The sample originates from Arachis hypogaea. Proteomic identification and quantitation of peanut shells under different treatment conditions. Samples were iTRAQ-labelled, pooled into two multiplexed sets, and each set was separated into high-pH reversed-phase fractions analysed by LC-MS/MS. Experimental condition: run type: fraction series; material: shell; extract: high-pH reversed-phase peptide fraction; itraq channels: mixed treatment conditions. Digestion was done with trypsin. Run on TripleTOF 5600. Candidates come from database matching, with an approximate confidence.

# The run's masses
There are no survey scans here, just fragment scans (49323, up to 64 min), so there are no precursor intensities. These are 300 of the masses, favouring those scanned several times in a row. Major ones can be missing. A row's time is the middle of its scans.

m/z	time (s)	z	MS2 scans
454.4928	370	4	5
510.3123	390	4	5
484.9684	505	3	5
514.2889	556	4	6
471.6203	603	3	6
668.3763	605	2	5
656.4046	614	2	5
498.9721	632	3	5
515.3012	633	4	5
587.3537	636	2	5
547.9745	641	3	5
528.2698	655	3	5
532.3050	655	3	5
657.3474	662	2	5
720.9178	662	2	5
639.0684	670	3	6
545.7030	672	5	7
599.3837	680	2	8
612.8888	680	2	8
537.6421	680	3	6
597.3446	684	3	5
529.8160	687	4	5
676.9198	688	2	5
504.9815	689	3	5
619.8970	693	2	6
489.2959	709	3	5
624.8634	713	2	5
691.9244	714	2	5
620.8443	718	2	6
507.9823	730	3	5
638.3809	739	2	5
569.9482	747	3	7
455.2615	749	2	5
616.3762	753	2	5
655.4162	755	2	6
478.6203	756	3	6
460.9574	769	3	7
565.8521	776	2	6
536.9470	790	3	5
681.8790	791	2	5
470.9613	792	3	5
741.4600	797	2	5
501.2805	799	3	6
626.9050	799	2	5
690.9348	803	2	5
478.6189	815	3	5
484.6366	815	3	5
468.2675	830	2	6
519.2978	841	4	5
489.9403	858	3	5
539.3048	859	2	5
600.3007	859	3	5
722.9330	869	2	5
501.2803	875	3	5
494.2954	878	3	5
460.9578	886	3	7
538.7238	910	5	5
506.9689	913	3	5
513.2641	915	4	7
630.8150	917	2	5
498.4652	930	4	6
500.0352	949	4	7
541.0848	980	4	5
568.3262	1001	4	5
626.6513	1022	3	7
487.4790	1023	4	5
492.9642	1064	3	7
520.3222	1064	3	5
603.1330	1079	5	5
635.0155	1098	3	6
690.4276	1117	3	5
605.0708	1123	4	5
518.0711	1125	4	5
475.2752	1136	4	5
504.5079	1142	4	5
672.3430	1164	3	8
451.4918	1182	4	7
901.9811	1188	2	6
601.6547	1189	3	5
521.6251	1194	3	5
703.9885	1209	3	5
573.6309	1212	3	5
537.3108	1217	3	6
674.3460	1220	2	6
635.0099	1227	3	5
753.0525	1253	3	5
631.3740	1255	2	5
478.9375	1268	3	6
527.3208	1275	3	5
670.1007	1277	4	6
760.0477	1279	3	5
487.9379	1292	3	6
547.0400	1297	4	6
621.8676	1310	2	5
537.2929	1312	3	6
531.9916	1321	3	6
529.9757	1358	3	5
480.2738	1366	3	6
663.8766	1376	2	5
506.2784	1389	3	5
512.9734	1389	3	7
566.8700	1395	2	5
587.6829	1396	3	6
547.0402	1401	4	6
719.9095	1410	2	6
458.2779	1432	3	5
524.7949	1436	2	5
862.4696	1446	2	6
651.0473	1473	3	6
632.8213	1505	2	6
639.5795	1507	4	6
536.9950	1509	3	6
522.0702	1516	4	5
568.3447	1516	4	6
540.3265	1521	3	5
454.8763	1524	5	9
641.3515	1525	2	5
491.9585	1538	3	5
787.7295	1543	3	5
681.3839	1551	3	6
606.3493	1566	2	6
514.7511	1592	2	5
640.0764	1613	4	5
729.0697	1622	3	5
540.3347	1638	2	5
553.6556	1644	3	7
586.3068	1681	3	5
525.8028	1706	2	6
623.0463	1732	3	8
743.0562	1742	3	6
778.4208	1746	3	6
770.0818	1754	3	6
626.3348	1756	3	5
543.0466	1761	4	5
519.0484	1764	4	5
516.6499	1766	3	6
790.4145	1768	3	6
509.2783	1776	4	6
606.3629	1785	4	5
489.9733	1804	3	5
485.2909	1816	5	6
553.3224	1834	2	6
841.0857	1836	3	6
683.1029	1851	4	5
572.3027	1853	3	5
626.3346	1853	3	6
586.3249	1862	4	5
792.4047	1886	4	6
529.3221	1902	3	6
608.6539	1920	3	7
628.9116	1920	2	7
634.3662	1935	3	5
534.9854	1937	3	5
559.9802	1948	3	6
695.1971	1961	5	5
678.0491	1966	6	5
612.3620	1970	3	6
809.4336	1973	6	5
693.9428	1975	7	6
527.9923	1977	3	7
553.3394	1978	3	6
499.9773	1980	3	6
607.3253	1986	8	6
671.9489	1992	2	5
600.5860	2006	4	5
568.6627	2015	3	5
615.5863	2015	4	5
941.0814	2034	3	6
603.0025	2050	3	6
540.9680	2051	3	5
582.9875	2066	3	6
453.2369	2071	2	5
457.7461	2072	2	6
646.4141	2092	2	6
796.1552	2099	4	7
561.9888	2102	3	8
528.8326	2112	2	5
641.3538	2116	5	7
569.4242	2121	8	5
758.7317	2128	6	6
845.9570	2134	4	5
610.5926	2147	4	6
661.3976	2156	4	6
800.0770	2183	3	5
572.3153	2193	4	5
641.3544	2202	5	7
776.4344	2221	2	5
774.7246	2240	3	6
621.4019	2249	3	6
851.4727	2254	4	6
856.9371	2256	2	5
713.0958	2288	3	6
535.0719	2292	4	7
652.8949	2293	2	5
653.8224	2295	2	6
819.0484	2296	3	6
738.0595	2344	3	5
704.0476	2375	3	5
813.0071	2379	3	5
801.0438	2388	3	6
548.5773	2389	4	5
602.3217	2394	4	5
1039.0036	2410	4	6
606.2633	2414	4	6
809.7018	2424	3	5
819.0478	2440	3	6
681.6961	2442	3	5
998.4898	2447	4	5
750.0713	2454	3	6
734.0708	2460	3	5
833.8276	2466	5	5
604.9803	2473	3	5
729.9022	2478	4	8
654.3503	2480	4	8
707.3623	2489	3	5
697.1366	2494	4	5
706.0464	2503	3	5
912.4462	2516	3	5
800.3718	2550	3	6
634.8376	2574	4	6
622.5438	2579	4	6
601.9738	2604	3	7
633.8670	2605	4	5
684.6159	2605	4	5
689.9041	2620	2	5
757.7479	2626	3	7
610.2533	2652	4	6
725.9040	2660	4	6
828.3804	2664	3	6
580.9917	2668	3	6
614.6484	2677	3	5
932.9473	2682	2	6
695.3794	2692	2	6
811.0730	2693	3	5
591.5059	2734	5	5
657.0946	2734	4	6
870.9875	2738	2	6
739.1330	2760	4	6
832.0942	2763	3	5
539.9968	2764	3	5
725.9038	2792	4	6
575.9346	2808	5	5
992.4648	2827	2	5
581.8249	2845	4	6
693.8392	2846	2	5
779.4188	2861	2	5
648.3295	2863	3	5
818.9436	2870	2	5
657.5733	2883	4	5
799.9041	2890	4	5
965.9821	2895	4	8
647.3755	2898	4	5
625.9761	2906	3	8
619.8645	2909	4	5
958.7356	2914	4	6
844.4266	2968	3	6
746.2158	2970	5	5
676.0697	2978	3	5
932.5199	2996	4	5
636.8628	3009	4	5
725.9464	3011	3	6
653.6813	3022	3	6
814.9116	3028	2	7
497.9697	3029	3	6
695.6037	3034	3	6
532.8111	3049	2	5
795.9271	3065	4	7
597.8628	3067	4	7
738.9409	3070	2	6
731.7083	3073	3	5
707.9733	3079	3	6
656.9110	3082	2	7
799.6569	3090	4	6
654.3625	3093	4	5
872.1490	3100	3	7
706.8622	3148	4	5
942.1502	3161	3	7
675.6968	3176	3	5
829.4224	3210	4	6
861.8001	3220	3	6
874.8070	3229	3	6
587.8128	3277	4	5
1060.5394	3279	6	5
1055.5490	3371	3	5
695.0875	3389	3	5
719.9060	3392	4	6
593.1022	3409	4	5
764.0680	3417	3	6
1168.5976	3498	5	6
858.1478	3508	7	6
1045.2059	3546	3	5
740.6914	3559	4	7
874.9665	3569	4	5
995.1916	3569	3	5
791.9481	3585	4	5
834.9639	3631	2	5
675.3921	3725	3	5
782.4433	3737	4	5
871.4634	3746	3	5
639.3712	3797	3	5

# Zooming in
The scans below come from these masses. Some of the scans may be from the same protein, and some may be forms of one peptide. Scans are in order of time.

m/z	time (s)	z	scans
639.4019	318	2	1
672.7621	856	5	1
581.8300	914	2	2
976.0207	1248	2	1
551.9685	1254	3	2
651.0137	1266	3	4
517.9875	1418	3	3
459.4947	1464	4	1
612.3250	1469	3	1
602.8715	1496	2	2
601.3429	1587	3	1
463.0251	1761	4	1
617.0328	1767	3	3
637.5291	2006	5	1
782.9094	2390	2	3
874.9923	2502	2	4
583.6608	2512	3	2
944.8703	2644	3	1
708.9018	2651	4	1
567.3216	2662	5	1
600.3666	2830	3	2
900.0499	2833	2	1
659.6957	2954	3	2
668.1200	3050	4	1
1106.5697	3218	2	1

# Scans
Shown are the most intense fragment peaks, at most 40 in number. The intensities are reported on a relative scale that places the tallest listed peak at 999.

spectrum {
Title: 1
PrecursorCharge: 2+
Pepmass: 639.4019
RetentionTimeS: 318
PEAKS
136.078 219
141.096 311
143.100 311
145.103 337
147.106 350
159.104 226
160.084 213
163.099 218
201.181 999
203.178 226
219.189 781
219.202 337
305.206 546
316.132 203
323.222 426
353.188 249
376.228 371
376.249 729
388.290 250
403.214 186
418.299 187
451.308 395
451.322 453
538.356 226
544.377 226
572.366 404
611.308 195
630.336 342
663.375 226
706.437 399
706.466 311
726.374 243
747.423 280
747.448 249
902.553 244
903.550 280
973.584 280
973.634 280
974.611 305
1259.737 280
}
Interpreted peaks: 376.249 -> b1+, 451.322 -> y1+, 538.356 -> y2+, 544.377 -> a3+, 572.366 -> b3+, 706.437 -> y4+, 902.553 -> y6+, 903.550 -> y6+ iso1
Peptide call: [iTRAQ8plex]-APVPASK[iTRAQ8plex] 0.55
Protein: RING-type domain-containing protein (Ahy_A03g016481, A0A445E3E9), if the peptide is right

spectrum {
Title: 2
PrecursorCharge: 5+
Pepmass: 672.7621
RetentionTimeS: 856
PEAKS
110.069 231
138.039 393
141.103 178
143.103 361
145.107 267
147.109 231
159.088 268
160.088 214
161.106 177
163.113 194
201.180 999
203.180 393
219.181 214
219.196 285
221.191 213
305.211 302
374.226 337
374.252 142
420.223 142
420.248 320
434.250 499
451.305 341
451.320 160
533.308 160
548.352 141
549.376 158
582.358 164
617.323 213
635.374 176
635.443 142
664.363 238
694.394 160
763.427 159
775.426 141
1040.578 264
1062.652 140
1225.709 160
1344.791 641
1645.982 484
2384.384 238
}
Interpreted peaks: no ion series assigned
Peptide call: no reliable match

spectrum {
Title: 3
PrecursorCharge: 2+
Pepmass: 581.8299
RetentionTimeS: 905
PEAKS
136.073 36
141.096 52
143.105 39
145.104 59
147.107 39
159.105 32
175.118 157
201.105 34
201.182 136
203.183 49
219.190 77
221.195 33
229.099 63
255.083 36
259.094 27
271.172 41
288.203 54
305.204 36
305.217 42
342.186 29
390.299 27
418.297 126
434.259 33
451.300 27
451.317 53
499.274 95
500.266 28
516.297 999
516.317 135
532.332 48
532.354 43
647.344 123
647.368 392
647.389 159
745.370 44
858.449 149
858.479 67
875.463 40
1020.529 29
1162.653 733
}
Interpreted peaks: 175.118 -> y1+, 201.105 -> int. PM-CO, 229.099 -> int. PM, 271.172 -> y2-NH3+, 288.203 -> y2+, 342.186 -> int. PMI, 390.299 -> a1+, 418.297 -> b1+, 499.274 -> y4-NH3+, 516.297 -> y4+, 532.332 -> b2+, 647.368 -> b3+, 745.370 -> y6+, 858.449 -> b5-NH3+, 875.463 -> b5+, 1162.653 -> p+
Peptide call: [iTRAQ8plex]-LNDPMIR 0.90
Protein: NADH dehydrogenase [ubiquinone] iron-sulfur protein 1, mitochondrial (Ahy_B03g062966, A0A444ZVU5)

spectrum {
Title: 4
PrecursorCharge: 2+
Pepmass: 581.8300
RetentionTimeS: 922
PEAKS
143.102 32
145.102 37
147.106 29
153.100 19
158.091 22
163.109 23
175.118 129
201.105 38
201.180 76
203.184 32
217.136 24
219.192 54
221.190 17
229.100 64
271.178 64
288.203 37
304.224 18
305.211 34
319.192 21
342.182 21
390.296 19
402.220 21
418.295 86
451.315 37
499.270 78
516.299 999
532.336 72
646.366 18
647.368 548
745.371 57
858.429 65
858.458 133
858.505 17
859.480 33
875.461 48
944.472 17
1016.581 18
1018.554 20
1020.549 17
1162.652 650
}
Same precursor as scan 3 and at about the same time. The peaks in common include scan 3's b1+, b2+, b3+, b5+, y1+, y2+, y4+ and y6+.
Interpreted peaks: 158.091 -> y1-NH3+, 175.118 -> y1+, 201.105 -> int. PM-CO, 229.100 -> int. PM, 271.178 -> y2-NH3+, 288.203 -> y2+, 305.211 -> whole tag, 342.182 -> int. PMI, 390.296 -> a1+, 402.220 -> y3-NH3+, 418.295 -> b1+, 499.270 -> y4-NH3+, 516.299 -> y4+, 532.336 -> b2+, 647.368 -> b3+, 745.371 -> y6+, 858.429 -> b5-NH3+, 875.461 -> b5+, 1162.652 -> p+
Peptide call: [iTRAQ8plex]-LNDPMIR 0.99
Protein: NADH dehydrogenase [ubiquinone] iron-sulfur protein 1, mitochondrial (Ahy_B03g062966, A0A444ZVU5)

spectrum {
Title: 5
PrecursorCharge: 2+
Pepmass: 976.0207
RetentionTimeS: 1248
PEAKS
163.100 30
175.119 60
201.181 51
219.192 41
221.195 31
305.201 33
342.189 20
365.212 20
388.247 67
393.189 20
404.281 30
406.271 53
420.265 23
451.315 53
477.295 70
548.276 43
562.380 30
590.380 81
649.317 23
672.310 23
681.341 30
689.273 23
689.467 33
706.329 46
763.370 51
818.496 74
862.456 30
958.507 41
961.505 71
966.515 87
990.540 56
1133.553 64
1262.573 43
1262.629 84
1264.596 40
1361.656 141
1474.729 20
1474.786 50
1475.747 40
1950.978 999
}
Interpreted peaks: 175.119 -> y1+, 477.295 -> b2+, 562.380 -> a3+, 590.380 -> b3+, 649.317 -> y5+, 672.310 -> y13-H2O++, 681.341 -> y13++, 706.329 -> y6+, 818.496 -> b5+, 961.505 -> y9+, 990.540 -> b7+, 1133.553 -> y11+, 1262.573 -> y12+, 1361.656 -> y13+, 1474.729 -> y14+
Peptide call: [iTRAQ8plex]-TAIVEGDVVGGTC[Carbamidomethyl]VNR 0.99
Protein: dihydrolipoyl dehydrogenase (Ahy_B01g055548, A0A445AWI7)

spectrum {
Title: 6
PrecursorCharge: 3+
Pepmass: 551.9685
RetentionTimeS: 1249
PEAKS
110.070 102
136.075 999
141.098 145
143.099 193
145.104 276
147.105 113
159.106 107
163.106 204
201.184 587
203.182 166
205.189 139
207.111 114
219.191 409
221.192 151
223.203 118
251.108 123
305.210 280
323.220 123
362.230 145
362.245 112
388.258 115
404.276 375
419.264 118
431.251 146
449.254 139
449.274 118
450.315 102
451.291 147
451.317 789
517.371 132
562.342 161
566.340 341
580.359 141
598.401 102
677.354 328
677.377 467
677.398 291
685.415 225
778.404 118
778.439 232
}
Interpreted peaks: 136.075 -> imm(Y), 305.210 -> whole tag, 362.230 -> b1+, 431.251 -> b2-H2O+, 449.274 -> b2+, 451.317 -> y1+, 562.342 -> b3+, 677.377 -> b4+, 685.415 -> y3+
Peptide call: [iTRAQ8plex]-GSLDYESFK[iTRAQ8plex] 0.99
Protein: Uncharacterized protein (Ahy_B01g055664, A0A445AWT5)

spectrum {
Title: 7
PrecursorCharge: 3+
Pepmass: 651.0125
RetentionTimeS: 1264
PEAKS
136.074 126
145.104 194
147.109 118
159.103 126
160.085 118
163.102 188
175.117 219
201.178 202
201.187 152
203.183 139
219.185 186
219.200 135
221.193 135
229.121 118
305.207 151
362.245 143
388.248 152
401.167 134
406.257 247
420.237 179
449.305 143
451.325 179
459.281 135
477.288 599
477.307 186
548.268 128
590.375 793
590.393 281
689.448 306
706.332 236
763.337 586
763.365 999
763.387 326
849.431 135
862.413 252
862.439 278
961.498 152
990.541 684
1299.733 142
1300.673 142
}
Same neutral mass as scan 5, in a different charge state and at about the same time. The peaks in common include scan 5's b2+, b3+, b7+, y1+, y6+ and y9+.
Interpreted peaks: 175.117 -> y1+, 401.167 -> int. VEGD, 406.257 -> b1+, 449.305 -> a2+, 459.281 -> b2-H2O+, 477.288 -> b2+, 548.268 -> y4+, 590.375 -> b3+, 689.448 -> b4+, 706.332 -> y6+, 763.365 -> y7+, 862.413 -> y8+, 961.498 -> y9+, 990.541 -> b7+
Peptide call: [iTRAQ8plex]-TAIVEGDVVGGTC[Carbamidomethyl]VNR 0.99
Protein: dihydrolipoyl dehydrogenase (Ahy_B01g055548, A0A445AWI7)

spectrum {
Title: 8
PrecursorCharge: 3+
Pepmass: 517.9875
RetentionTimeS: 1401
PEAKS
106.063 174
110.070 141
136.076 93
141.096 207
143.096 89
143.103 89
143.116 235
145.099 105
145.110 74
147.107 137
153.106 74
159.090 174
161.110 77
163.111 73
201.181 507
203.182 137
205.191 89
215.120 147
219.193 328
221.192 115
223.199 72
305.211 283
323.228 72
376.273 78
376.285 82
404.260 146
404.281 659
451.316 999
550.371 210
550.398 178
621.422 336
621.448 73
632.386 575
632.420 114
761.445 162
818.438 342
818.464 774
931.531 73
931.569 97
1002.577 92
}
Interpreted peaks: 305.211 -> whole tag, 376.285 -> a1+, 404.281 -> b1+, 451.316 -> y1+, 550.398 -> y2+, 621.422 -> y3+, 632.386 -> b3+, 761.445 -> b4+, 818.464 -> b5+, 931.531 -> b6+, 1002.577 -> b7+
Peptide call: [iTRAQ8plex]-VLDEGIAVK[iTRAQ8plex] 0.99
Protein: Uncharacterized protein (Ahy_B01g055664, A0A445AWT5)

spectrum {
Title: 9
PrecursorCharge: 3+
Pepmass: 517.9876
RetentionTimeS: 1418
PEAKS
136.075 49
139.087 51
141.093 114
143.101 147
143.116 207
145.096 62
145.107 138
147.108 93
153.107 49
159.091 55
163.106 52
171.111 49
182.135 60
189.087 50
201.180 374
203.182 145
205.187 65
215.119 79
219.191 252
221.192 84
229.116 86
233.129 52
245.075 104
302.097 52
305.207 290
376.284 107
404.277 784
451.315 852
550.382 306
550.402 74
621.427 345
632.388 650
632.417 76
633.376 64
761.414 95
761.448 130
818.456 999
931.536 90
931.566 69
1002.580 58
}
The same precursor as scan 8 and at about the same time. Shared peaks include scan 8's b1+, b3+, b4+, b5+, b6+, b7+, y1+ and y3+.
Interpreted peaks: 143.116 -> int. GI-CO, 171.111 -> int. GI, 229.116 -> int. LD, 245.075 -> int. DE, 302.097 -> int. DEG, 376.284 -> a1+, 404.277 -> b1+, 451.315 -> y1+, 550.382 -> y2+, 621.427 -> y3+, 632.388 -> b3+, 761.448 -> b4+, 818.456 -> b5+, 931.536 -> b6+, 1002.580 -> b7+
Peptide call: [iTRAQ8plex]-VLDEGIAVK[iTRAQ8plex] 0.99
Protein: Uncharacterized protein (Ahy_B01g055664, A0A445AWT5)

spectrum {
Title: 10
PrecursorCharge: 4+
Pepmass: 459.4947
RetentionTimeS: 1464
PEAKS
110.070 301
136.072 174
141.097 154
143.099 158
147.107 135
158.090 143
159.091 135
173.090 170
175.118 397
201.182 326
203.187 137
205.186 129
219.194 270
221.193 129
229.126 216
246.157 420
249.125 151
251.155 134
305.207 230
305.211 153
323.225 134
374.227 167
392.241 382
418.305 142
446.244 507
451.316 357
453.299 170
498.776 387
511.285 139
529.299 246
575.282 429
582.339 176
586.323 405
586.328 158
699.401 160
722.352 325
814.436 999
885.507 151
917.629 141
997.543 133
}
Interpreted peaks: 110.070 -> imm(H), 158.090 -> y1-NH3+, 175.118 -> y1+, 229.126 -> y2-NH3+, 246.157 -> y2+, 305.211 -> whole tag, 392.241 -> b1+, 446.244 -> y4+, 498.776 -> b7-H2O++, 511.285 -> b2-H2O+, 529.299 -> b2+, 575.282 -> y5+, 586.323 -> b3+, 699.401 -> b4+, 722.352 -> y6+, 814.436 -> b5+
Peptide call: [iTRAQ8plex]-SHGLDVTVFEAEAR 0.99
Protein: Protoporphyrinogen oxidase (Ahy_B06g084835, A0A444YSV7)

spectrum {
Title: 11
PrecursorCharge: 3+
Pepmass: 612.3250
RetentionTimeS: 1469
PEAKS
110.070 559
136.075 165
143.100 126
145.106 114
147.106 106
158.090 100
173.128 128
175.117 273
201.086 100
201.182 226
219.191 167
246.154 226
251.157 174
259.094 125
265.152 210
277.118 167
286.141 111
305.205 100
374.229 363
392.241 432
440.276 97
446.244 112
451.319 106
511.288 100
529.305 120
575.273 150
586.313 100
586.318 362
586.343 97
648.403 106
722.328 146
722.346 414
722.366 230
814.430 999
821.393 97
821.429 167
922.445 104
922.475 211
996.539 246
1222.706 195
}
The same neutral mass as scan 10, in a different charge state and at about the same time. Recurring here: scan 10's b2+, b3+, b5+, y1+, y2+, y4+, y5+ and y6+.
Interpreted peaks: 110.070 -> imm(H), 158.090 -> y1-NH3+, 175.117 -> y1+, 201.086 -> int. EA, 246.154 -> y2+, 265.152 -> b2++, 277.118 -> int. FE, 392.241 -> b1+, 446.244 -> y4+, 511.288 -> b2-H2O+, 529.305 -> b2+, 575.273 -> y5+, 586.318 -> b3+, 722.346 -> y6+, 722.366 -> y13++, 814.430 -> b5+, 821.429 -> y7+, 922.475 -> y8+, 996.539 -> b7-H2O+
Peptide call: [iTRAQ8plex]-SHGLDVTVFEAEAR 0.99
Protein: Protoporphyrinogen oxidase (Ahy_B06g084835, A0A444YSV7)

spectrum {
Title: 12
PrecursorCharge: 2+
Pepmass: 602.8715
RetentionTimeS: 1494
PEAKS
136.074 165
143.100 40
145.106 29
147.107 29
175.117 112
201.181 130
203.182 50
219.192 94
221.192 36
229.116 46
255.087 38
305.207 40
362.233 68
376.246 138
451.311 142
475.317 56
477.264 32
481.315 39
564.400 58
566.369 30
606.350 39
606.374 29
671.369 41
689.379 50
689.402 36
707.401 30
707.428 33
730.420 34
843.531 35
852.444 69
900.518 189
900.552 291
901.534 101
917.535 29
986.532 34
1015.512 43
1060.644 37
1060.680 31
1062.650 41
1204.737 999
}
Interpreted peaks: 175.117 -> y1+, 305.207 -> whole tag, 362.233 -> b1+, 475.317 -> b2+, 481.315 -> y4-NH3+, 606.350 -> b3+, 707.401 -> b4+, 730.420 -> y6+, 917.535 -> b6+
Peptide call: [iTRAQ8plex]-GLMTPIIR 0.90
Protein: Acetyltransferase component of pyruvate dehydrogenase complex (Ahy_B09g098673, A0A444XRV9)

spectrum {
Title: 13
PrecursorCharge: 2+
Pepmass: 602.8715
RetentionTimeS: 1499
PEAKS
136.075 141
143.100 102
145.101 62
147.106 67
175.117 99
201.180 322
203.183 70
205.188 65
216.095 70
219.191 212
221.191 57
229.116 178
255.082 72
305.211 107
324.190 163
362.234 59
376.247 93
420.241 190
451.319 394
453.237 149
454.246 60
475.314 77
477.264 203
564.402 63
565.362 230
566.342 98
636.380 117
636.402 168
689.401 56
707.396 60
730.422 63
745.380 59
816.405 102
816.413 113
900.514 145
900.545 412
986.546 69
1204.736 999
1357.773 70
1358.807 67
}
Same precursor as scan 12 and at about the same time. The peaks in common include scan 12's b1+, b2+, b4+, y1+ and y6+.
Interpreted peaks: 175.117 -> y1+, 305.211 -> whole tag, 362.234 -> b1+, 475.314 -> b2+, 689.401 -> b4-H2O+, 707.396 -> b4+, 730.422 -> y6+
Peptide call: [iTRAQ8plex]-GLMTPIIR 0.90
Protein: Acetyltransferase component of pyruvate dehydrogenase complex (Ahy_B09g098673, A0A444XRV9)

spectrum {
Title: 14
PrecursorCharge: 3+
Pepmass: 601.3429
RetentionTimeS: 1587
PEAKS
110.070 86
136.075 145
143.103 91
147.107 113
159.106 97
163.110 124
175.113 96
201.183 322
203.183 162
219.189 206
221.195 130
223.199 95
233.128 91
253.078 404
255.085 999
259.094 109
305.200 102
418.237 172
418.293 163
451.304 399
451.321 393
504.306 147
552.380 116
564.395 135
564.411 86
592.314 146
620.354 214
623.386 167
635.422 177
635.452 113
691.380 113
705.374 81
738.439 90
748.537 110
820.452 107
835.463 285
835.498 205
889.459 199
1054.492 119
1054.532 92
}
Interpreted peaks: 418.293 -> b1+, 451.321 -> y1+, 564.395 -> y2+, 620.354 -> b3+, 635.452 -> y3+, 691.380 -> b4+, 748.537 -> y4+, 889.459 -> b6-H2O+, 1054.492 -> b7+
Peptide call: [iTRAQ8plex]-LSDAESM[Oxidation]IALK[iTRAQ8plex] 0.99
Protein: NADH dehydrogenase [ubiquinone] iron-sulfur protein 1, mitochondrial (Ahy_B03g062966, A0A444ZVU5)

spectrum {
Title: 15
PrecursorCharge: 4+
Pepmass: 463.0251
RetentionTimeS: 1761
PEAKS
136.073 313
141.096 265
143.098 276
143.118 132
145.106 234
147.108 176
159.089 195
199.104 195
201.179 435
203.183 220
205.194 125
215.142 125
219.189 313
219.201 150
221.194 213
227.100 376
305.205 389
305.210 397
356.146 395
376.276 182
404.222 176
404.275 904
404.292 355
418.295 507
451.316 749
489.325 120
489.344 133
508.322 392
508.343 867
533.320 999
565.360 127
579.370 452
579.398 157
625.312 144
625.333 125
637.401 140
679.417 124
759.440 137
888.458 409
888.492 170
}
Interpreted peaks: 305.210 -> whole tag, 356.146 -> int. EPE, 376.276 -> a1+, 404.275 -> b1+, 451.316 -> y1+, 508.343 -> y2+, 533.320 -> b2+, 579.370 -> y3+, 625.312 -> int. PEEIVG, 888.458 -> b5+
Peptide call: [iTRAQ8plex]-VEPEEIVGIAGK[iTRAQ8plex] 0.99
Protein: NADH dehydrogenase [ubiquinone] iron-sulfur protein 1, mitochondrial (Ahy_B03g062966, A0A444ZVU5)

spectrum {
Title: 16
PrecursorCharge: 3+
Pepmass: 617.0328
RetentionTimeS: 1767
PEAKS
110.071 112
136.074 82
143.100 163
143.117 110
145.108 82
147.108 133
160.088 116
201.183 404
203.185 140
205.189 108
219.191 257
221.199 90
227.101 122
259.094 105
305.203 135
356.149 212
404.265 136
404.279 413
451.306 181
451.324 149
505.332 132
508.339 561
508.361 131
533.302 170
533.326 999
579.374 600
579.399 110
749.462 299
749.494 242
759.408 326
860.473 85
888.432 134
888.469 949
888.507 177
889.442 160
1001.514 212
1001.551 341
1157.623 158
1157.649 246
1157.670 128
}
Same neutral mass as scan 15, at another charge and at about the same time. Recurring here: that scan's b1+, b2+, b5+, y1+, y2+ and y3+.
Interpreted peaks: 227.101 -> int. EP, 259.094 -> int. EE, 404.279 -> b1+, 451.324 -> y1+, 505.332 -> a2+, 508.339 -> y2+, 533.326 -> b2+, 579.374 -> y3+, 749.494 -> y5+, 759.408 -> b4+, 860.473 -> a5+, 888.469 -> b5+, 1001.551 -> b6+, 1157.623 -> b8+
Peptide call: [iTRAQ8plex]-VEPEEIVGIAGK[iTRAQ8plex] 0.99
Protein: NADH dehydrogenase [ubiquinone] iron-sulfur protein 1, mitochondrial (Ahy_B03g062966, A0A444ZVU5)

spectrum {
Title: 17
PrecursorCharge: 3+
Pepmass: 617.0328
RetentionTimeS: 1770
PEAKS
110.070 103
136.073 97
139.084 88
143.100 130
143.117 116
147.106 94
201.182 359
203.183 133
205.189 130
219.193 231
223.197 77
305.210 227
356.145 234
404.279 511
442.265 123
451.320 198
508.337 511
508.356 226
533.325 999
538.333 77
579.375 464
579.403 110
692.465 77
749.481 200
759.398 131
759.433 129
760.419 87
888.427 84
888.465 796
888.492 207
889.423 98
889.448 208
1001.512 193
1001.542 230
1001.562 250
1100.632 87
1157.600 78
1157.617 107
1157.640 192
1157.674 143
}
The same precursor as scan 16 and at about the same time. Recurring here: that scan's b2+, b5+, b6+, b8+, y1+, y2+, y3+ and y5+.
Interpreted peaks: 356.145 -> int. EPE, 404.279 -> b1+, 451.320 -> y1+, 508.337 -> y2+, 533.325 -> b2+, 579.375 -> y3+, 692.465 -> y4+, 749.481 -> y5+, 759.433 -> b4+, 888.465 -> b5+, 1001.542 -> b6+, 1100.632 -> b7+, 1157.640 -> b8+
Peptide call: [iTRAQ8plex]-VEPEEIVGIAGK[iTRAQ8plex] 0.99
Protein: NADH dehydrogenase [ubiquinone] iron-sulfur protein 1, mitochondrial (Ahy_B03g062966, A0A444ZVU5)

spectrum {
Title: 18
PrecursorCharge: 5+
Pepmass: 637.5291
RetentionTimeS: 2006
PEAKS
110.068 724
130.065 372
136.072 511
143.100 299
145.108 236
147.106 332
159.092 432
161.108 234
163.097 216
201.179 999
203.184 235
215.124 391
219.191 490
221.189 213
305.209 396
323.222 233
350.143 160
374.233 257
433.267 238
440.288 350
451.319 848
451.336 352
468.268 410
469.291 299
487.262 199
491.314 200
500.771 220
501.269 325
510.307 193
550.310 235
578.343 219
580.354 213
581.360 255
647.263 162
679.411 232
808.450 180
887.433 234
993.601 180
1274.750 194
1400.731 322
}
Interpreted peaks: 159.092 -> imm(W), 451.319 -> y1+, 491.314 -> b2+, 500.771 -> b7++, 550.310 -> b8++, 578.343 -> b3+, 1400.731 -> b10+
Peptide call: [iTRAQ8plex]-SVSHDGLVWDEGANTMTASELEVK[iTRAQ8plex] 0.85
Protein: Protoporphyrinogen oxidase (Ahy_B06g084835, A0A444YSV7)

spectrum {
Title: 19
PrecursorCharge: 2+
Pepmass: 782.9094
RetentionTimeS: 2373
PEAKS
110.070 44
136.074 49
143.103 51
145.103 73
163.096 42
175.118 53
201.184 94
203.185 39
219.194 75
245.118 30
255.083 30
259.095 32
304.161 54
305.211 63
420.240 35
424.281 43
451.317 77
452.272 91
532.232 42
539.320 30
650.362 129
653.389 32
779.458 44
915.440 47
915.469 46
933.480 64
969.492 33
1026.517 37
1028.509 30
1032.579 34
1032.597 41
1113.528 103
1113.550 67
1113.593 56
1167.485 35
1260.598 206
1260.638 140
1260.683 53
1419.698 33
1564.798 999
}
Interpreted peaks: 175.118 -> y1+, 305.211 -> whole tag, 424.281 -> a1+, 452.272 -> b1+, 539.320 -> b2+, 650.362 -> y6+, 915.440 -> b6+, 969.492 -> y9+, 1026.517 -> y10+, 1113.528 -> y11+, 1564.798 -> p+
Peptide call: [iTRAQ8plex]-FSGGFDIAGFSR 0.90
Protein: a variant or close relative of Uncharacterized protein (Ahy_B01g055664, A0A445AWT5)

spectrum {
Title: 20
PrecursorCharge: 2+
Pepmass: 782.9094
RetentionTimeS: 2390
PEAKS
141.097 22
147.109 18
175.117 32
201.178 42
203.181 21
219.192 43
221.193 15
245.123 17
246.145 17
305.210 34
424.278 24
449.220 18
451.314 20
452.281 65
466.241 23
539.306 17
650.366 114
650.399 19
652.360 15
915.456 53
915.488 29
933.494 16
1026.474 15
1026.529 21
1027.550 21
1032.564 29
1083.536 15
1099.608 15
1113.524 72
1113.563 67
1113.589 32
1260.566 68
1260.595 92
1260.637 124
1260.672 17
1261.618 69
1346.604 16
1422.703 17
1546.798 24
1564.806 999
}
The same precursor as scan 19 and at about the same time. The peaks in common include scan 19's b1+, b6+, y1+, y6+ and y11+.
Interpreted peaks: 175.117 -> y1+, 245.123 -> y2-NH3+, 305.210 -> whole tag, 449.220 -> y4-NH3+, 452.281 -> b1+, 466.241 -> y4+, 539.306 -> b2+, 650.366 -> y6+, 915.456 -> b6+, 1113.524 -> y11+, 1564.806 -> p+
Peptide call: [iTRAQ8plex]-FSGGFDIAGFSR 0.90
Protein: a variant or close relative of Uncharacterized protein (Ahy_B01g055664, A0A445AWT5)

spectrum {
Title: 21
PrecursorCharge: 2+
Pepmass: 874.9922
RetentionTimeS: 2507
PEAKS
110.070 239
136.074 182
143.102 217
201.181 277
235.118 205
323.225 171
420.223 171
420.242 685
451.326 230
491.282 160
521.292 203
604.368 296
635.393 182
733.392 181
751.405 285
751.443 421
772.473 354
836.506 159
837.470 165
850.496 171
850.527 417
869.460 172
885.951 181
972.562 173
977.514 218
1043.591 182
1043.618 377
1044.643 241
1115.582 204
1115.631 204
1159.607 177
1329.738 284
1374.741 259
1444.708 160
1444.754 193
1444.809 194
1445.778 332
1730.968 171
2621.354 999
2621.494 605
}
Interpreted peaks: 420.242 -> b1+, 521.292 -> b2+, 772.473 -> y8+, 977.514 -> b6+, 1329.738 -> y13+
Peptide call: [iTRAQ8plex]-DTLEVDAALIATGR 0.60
Protein: dihydrolipoyl dehydrogenase (Ahy_B01g055548, A0A445AWI7), if the peptide is right

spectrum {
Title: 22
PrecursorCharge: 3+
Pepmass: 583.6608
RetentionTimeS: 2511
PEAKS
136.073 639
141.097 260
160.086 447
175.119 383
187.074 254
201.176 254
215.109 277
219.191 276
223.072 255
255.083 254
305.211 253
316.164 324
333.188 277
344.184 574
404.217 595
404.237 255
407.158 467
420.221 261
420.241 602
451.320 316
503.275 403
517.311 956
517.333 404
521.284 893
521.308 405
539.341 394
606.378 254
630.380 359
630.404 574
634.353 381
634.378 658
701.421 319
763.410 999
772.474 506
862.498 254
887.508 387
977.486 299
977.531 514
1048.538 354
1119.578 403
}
Interpreted peaks: 175.119 -> y1+, 305.211 -> whole tag, 316.164 -> y3-NH3+, 333.188 -> y3+, 344.184 -> int. TLE, 420.241 -> b1+, 503.275 -> b2-H2O+, 517.311 -> y5+, 521.284 -> b2+, 606.378 -> a3+, 630.404 -> y6+, 634.378 -> b3+, 701.421 -> y7+, 763.410 -> b4+, 772.474 -> y8+, 862.498 -> b5+, 887.508 -> y9+, 1048.538 -> b7+, 1119.578 -> b8+
Peptide call: [iTRAQ8plex]-DTLEVDAALIATGR 0.99
Protein: dihydrolipoyl dehydrogenase (Ahy_B01g055548, A0A445AWI7)

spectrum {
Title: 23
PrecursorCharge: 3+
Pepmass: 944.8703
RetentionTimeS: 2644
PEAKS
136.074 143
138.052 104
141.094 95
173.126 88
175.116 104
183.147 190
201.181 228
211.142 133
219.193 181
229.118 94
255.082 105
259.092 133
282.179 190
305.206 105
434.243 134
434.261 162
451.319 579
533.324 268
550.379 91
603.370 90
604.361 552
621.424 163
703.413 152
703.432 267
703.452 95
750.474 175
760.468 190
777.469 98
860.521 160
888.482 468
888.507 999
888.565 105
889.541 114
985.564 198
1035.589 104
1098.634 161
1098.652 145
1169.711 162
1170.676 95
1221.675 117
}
Interpreted peaks: 229.118 -> int. VE, 434.261 -> b1+, 451.319 -> y1+, 533.324 -> b2+, 550.379 -> y2+, 604.361 -> b3+, 621.424 -> y3+, 703.432 -> b4+, 750.474 -> y4+, 860.521 -> a6+, 888.507 -> b6+, 985.564 -> b7+, 1035.589 -> y7+, 1098.652 -> b8+, 1221.675 -> y9+
Peptide call: [iTRAQ8plex]-EVAVGQPIAITVEDAGDIEAVK[iTRAQ8plex] 0.99
Protein: Acetyltransferase component of pyruvate dehydrogenase complex (Ahy_B09g098673, A0A444XRV9)

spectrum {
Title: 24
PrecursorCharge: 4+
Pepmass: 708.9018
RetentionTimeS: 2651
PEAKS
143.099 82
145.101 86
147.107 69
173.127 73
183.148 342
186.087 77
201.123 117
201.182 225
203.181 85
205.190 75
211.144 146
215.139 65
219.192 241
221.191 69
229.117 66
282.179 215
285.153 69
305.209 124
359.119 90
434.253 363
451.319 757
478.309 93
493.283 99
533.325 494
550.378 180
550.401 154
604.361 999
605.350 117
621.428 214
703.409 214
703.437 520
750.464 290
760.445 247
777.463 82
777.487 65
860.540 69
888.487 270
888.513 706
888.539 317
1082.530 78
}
The same neutral mass as scan 23, in a different charge state and at about the same time. Recurring here: that scan's b2+, b3+, b4+, b6+, y1+, y2+, y3+ and y4+.
Interpreted peaks: 173.127 -> int. TV-CO, 183.148 -> int. PI-CO, 186.087 -> int. GQ, 201.123 -> int. TV, 211.144 -> int. PI, 215.139 -> int. IT, 229.117 -> int. VE, 282.179 -> int. PIA, 359.119 -> int. DAGD, 434.253 -> b1+, 451.319 -> y1+, 533.325 -> b2+, 550.378 -> y2+, 604.361 -> b3+, 621.428 -> y3+, 703.437 -> b4+, 750.464 -> y4+, 760.445 -> b5+, 888.513 -> b6+
Peptide call: [iTRAQ8plex]-EVAVGQPIAITVEDAGDIEAVK[iTRAQ8plex] 0.90
Protein: Acetyltransferase component of pyruvate dehydrogenase complex (Ahy_B09g098673, A0A444XRV9)

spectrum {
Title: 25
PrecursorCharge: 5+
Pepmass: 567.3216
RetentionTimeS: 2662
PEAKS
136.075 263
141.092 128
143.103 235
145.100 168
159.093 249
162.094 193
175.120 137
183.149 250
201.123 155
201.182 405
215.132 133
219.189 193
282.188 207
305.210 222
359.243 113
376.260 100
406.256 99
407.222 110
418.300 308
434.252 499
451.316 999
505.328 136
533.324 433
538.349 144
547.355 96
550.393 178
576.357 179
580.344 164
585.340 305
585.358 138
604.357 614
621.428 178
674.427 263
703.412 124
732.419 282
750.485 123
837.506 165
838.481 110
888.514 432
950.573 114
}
Same neutral mass as scan 24, in a different charge state and at about the same time. Recurring here: that scan's b1+, b2+, b3+, b6+, y1+ and y3+.
Interpreted peaks: 201.123 -> int. TV, 305.210 -> whole tag, 406.256 -> a1+, 434.252 -> b1+, 451.316 -> y1+, 505.328 -> a2+, 533.324 -> b2+, 550.393 -> y2+, 576.357 -> a3+, 604.357 -> b3+, 621.428 -> y3+, 888.514 -> b6+
Peptide call: [iTRAQ8plex]-EVAVGQPIAITVEDAGDIEAVK[iTRAQ8plex] 0.90
Protein: Acetyltransferase component of pyruvate dehydrogenase complex (Ahy_B09g098673, A0A444XRV9)

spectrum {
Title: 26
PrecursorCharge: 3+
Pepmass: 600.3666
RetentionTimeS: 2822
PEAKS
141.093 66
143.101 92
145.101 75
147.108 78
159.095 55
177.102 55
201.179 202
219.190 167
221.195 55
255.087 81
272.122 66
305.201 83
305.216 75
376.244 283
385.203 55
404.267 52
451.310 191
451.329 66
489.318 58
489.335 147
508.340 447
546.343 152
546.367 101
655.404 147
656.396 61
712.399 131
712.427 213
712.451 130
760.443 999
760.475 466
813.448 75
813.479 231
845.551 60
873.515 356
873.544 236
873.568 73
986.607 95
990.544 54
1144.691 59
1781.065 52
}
Interpreted peaks: 272.122 -> int. GVD, 376.244 -> b1+, 451.310 -> y1+, 489.335 -> b2+, 508.340 -> y2+, 655.404 -> y3+, 712.427 -> y4+, 760.443 -> b5+, 813.479 -> y5+, 873.544 -> b6+, 986.607 -> b7+, 1144.691 -> b9+
Peptide call: [iTRAQ8plex]-ALGVDILTGFGK[iTRAQ8plex] 0.99
Protein: dihydrolipoyl dehydrogenase (Ahy_B01g055548, A0A445AWI7)

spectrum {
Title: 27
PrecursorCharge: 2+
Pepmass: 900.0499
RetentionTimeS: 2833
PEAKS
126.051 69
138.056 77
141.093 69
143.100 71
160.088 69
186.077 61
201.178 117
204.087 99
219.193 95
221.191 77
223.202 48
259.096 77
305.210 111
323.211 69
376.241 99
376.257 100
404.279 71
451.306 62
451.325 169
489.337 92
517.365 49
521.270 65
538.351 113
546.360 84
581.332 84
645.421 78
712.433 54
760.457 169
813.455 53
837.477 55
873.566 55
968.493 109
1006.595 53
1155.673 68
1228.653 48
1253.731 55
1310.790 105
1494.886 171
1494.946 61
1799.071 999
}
The same neutral mass as scan 26, at another charge and at about the same time. The peaks in common include that scan's b2+, b5+ and y4+.
Interpreted peaks: 376.257 -> b1+, 451.325 -> y1+, 489.337 -> b2+, 546.360 -> b3+, 645.421 -> b4+, 712.433 -> y4+, 760.457 -> b5+, 1253.731 -> y9+, 1310.790 -> y10+
Peptide call: [iTRAQ8plex]-ALGVDILTGFGK[iTRAQ8plex] 0.99
Protein: dihydrolipoyl dehydrogenase (Ahy_B01g055548, A0A445AWI7)

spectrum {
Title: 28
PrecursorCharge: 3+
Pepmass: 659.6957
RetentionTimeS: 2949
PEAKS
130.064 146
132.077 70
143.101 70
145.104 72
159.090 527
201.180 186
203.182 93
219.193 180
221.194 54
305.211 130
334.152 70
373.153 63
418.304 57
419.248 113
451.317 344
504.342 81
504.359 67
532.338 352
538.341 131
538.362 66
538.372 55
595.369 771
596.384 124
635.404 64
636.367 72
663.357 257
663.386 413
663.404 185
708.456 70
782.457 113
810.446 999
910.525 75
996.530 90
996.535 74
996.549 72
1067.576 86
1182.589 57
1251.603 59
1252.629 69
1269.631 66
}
Interpreted peaks: 159.090 -> imm(W), 305.211 -> whole tag, 334.152 -> int. FW, 373.153 -> int. WAD, 419.248 -> b2+, 451.317 -> y1+, 504.342 -> a3+, 532.338 -> b3+, 538.341 -> y2+, 595.369 -> y3+, 663.386 -> b4+, 708.456 -> y4+, 782.457 -> a5+, 810.446 -> b5+, 910.525 -> y6+, 996.530 -> b6+, 1067.576 -> b7+, 1182.589 -> b8+, 1251.603 -> b9-H2O+, 1269.631 -> b9+
Peptide call: [iTRAQ8plex]-GGLMFWADSLGSK[iTRAQ8plex] 0.50 / [iTRAQ8plex]-GGIMFWADSLGSK[iTRAQ8plex] 0.50
I/L variants: identical fragment masses.
Protein: Uncharacterized protein (Ahy_B01g055664, A0A445AWT5)

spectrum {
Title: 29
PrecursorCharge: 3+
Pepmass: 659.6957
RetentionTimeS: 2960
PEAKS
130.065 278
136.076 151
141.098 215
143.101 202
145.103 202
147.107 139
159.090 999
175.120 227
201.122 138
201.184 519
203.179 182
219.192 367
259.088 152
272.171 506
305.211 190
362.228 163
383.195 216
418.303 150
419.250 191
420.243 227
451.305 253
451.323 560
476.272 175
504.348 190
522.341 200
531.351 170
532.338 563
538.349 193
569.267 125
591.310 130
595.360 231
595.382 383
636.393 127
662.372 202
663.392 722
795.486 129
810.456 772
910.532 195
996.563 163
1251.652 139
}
Interpreted peaks: 159.090 -> imm(W), 201.122 -> int. SL, 362.228 -> b1+, 419.250 -> b2+, 451.323 -> y1+, 504.348 -> a3+, 532.338 -> b3+, 538.349 -> y2+, 595.382 -> y3+, 663.392 -> b4+, 795.486 -> y5+, 810.456 -> b5+, 910.532 -> y6+
Peptide call: [iTRAQ8plex]-GGLMFWADSLGSK[iTRAQ8plex] 0.50 / [iTRAQ8plex]-GGIMFWADSLGSK[iTRAQ8plex] 0.50
I/L variants: identical fragment masses.
Protein: Uncharacterized protein (Ahy_B01g055664, A0A445AWT5)

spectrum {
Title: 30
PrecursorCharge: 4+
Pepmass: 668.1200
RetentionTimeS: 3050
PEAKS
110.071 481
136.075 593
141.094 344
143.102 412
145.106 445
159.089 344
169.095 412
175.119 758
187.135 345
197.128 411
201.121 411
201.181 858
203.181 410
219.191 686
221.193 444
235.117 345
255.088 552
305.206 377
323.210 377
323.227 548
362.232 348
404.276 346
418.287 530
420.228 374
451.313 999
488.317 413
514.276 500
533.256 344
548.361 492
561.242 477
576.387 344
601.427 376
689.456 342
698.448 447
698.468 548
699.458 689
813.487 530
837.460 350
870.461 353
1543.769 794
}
Interpreted peaks: 110.071 -> imm(H), 136.075 -> imm(Y), 175.119 -> y1+, 488.317 -> y4+, 698.448 -> y6+, 813.487 -> y7+, 837.460 -> y15-H2O++, 1543.769 -> b11+
Peptide call: [iTRAQ8plex]-QN[Ammonia-loss]TPHLYLSSDVTLDPLLSLR 0.20 / [iTRAQ8plex]-Q[Ammonia-loss]NTPHLYLSSDVTLDPLLSLR 0.15
The site of the modification is ambiguous.
Protein: Acetyltransferase component of pyruvate dehydrogenase complex (Ahy_B09g098673, A0A444XRV9), if the peptide is right

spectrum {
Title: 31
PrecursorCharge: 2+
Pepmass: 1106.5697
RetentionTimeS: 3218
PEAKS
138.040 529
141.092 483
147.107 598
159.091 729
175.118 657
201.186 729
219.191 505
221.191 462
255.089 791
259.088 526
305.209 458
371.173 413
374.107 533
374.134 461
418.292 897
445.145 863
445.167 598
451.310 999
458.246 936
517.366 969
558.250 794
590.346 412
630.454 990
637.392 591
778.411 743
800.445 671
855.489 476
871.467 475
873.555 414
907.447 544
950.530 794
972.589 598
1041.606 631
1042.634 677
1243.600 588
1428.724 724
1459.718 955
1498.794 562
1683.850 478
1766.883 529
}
Interpreted peaks: no ion series assigned
Peptide call: unknown

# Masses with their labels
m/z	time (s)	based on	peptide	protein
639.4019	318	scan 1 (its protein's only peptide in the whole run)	[iTRAQ8plex]-APVPASK[iTRAQ8plex] (uncertain)	RING-type domain-containing protein (A0A445E3E9), if the peptide is right (rests on one peptide)
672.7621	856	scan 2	unassigned	-
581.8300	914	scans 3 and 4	[iTRAQ8plex]-LNDPMIR	NADH dehydrogenase [ubiquinone] iron-sulfur protein 1, mitochondrial (A0A444ZVU5)
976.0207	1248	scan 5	[iTRAQ8plex]-TAIVEGDVVGGTC[Carbamidomethyl]VNR	dihydrolipoyl dehydrogenase (A0A445AWI7)
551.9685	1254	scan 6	[iTRAQ8plex]-GSLDYESFK[iTRAQ8plex]	Uncharacterized protein (A0A445AWT5)
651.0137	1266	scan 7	[iTRAQ8plex]-TAIVEGDVVGGTC[Carbamidomethyl]VNR	dihydrolipoyl dehydrogenase (A0A445AWI7)
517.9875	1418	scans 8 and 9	[iTRAQ8plex]-VLDEGIAVK[iTRAQ8plex]	Uncharacterized protein (A0A445AWT5)
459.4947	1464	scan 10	[iTRAQ8plex]-SHGLDVTVFEAEAR	Protoporphyrinogen oxidase (A0A444YSV7)
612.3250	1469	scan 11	[iTRAQ8plex]-SHGLDVTVFEAEAR	Protoporphyrinogen oxidase (A0A444YSV7)
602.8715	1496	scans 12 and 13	[iTRAQ8plex]-GLMTPIIR	Acetyltransferase component of pyruvate dehydrogenase complex (A0A444XRV9)
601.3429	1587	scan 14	[iTRAQ8plex]-LSDAESM[Oxidation]IALK[iTRAQ8plex]	NADH dehydrogenase [ubiquinone] iron-sulfur protein 1, mitochondrial (A0A444ZVU5)
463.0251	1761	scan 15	[iTRAQ8plex]-VEPEEIVGIAGK[iTRAQ8plex]	NADH dehydrogenase [ubiquinone] iron-sulfur protein 1, mitochondrial (A0A444ZVU5)
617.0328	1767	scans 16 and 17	[iTRAQ8plex]-VEPEEIVGIAGK[iTRAQ8plex]	NADH dehydrogenase [ubiquinone] iron-sulfur protein 1, mitochondrial (A0A444ZVU5)
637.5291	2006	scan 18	[iTRAQ8plex]-SVSHDGLVWDEGANTMTASELEVK[iTRAQ8plex]	Protoporphyrinogen oxidase (A0A444YSV7)
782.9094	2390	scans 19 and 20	[iTRAQ8plex]-FSGGFDIAGFSR	a variant or close relative of Uncharacterized protein (A0A445AWT5)
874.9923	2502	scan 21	[iTRAQ8plex]-DTLEVDAALIATGR (uncertain)	dihydrolipoyl dehydrogenase (A0A445AWI7), if the peptide is right
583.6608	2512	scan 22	[iTRAQ8plex]-DTLEVDAALIATGR	dihydrolipoyl dehydrogenase (A0A445AWI7)
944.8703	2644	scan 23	[iTRAQ8plex]-EVAVGQPIAITVEDAGDIEAVK[iTRAQ8plex]	Acetyltransferase component of pyruvate dehydrogenase complex (A0A444XRV9)
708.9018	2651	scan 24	[iTRAQ8plex]-EVAVGQPIAITVEDAGDIEAVK[iTRAQ8plex]	Acetyltransferase component of pyruvate dehydrogenase complex (A0A444XRV9)
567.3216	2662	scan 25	[iTRAQ8plex]-EVAVGQPIAITVEDAGDIEAVK[iTRAQ8plex]	Acetyltransferase component of pyruvate dehydrogenase complex (A0A444XRV9)
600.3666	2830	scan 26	[iTRAQ8plex]-ALGVDILTGFGK[iTRAQ8plex]	dihydrolipoyl dehydrogenase (A0A445AWI7)
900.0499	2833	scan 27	[iTRAQ8plex]-ALGVDILTGFGK[iTRAQ8plex]	dihydrolipoyl dehydrogenase (A0A445AWI7)
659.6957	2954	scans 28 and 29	[iTRAQ8plex]-GGLMFWADSLGSK[iTRAQ8plex] (I or L uncertain)	Uncharacterized protein (A0A445AWT5)
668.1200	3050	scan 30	[iTRAQ8plex]-QN[Ammonia-loss]TPHLYLSSDVTLDPLLSLR (only a guess)	Acetyltransferase component of pyruvate dehydrogenase complex (A0A444XRV9), if the peptide is right
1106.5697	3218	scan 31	unassigned	-

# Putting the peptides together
- Scans 3, 4, 14, 15, 16 and 17: 3 peptides of NADH dehydrogenase [ubiquinone] iron-sulfur protein 1, mitochondrial (Ahy_B03g062966, A0A444ZVU5). These scans cover residues 256-262 and 287-309 of its 656 residues.
- Scans 5, 7, 22, 26 and 27: 3 peptides of dihydrolipoyl dehydrogenase (Ahy_B01g055548, A0A445AWI7). These scans cover residues 109-124, 230-241 and 387-400 of its 652 residues. Scan 21 may belong here too.
- Scans 6, 8, 9, 19, 20, 28 and 29: 4 peptides of Uncharacterized protein (Ahy_B01g055664, A0A445AWT5) or of its close relatives.
- Scans 10, 11 and 18: 2 peptides of Protoporphyrinogen oxidase (Ahy_B06g084835, A0A444YSV7). These scans cover residues 34-47 and 54-77 of its 519 residues.
- Scans 12, 13, 23, 24 and 25: 2 peptides of Acetyltransferase component of pyruvate dehydrogenase complex (Ahy_B09g098673, A0A444XRV9). These scans cover residues 272-293 and 505-512 of its 635 residues. Scan 30 may belong here too.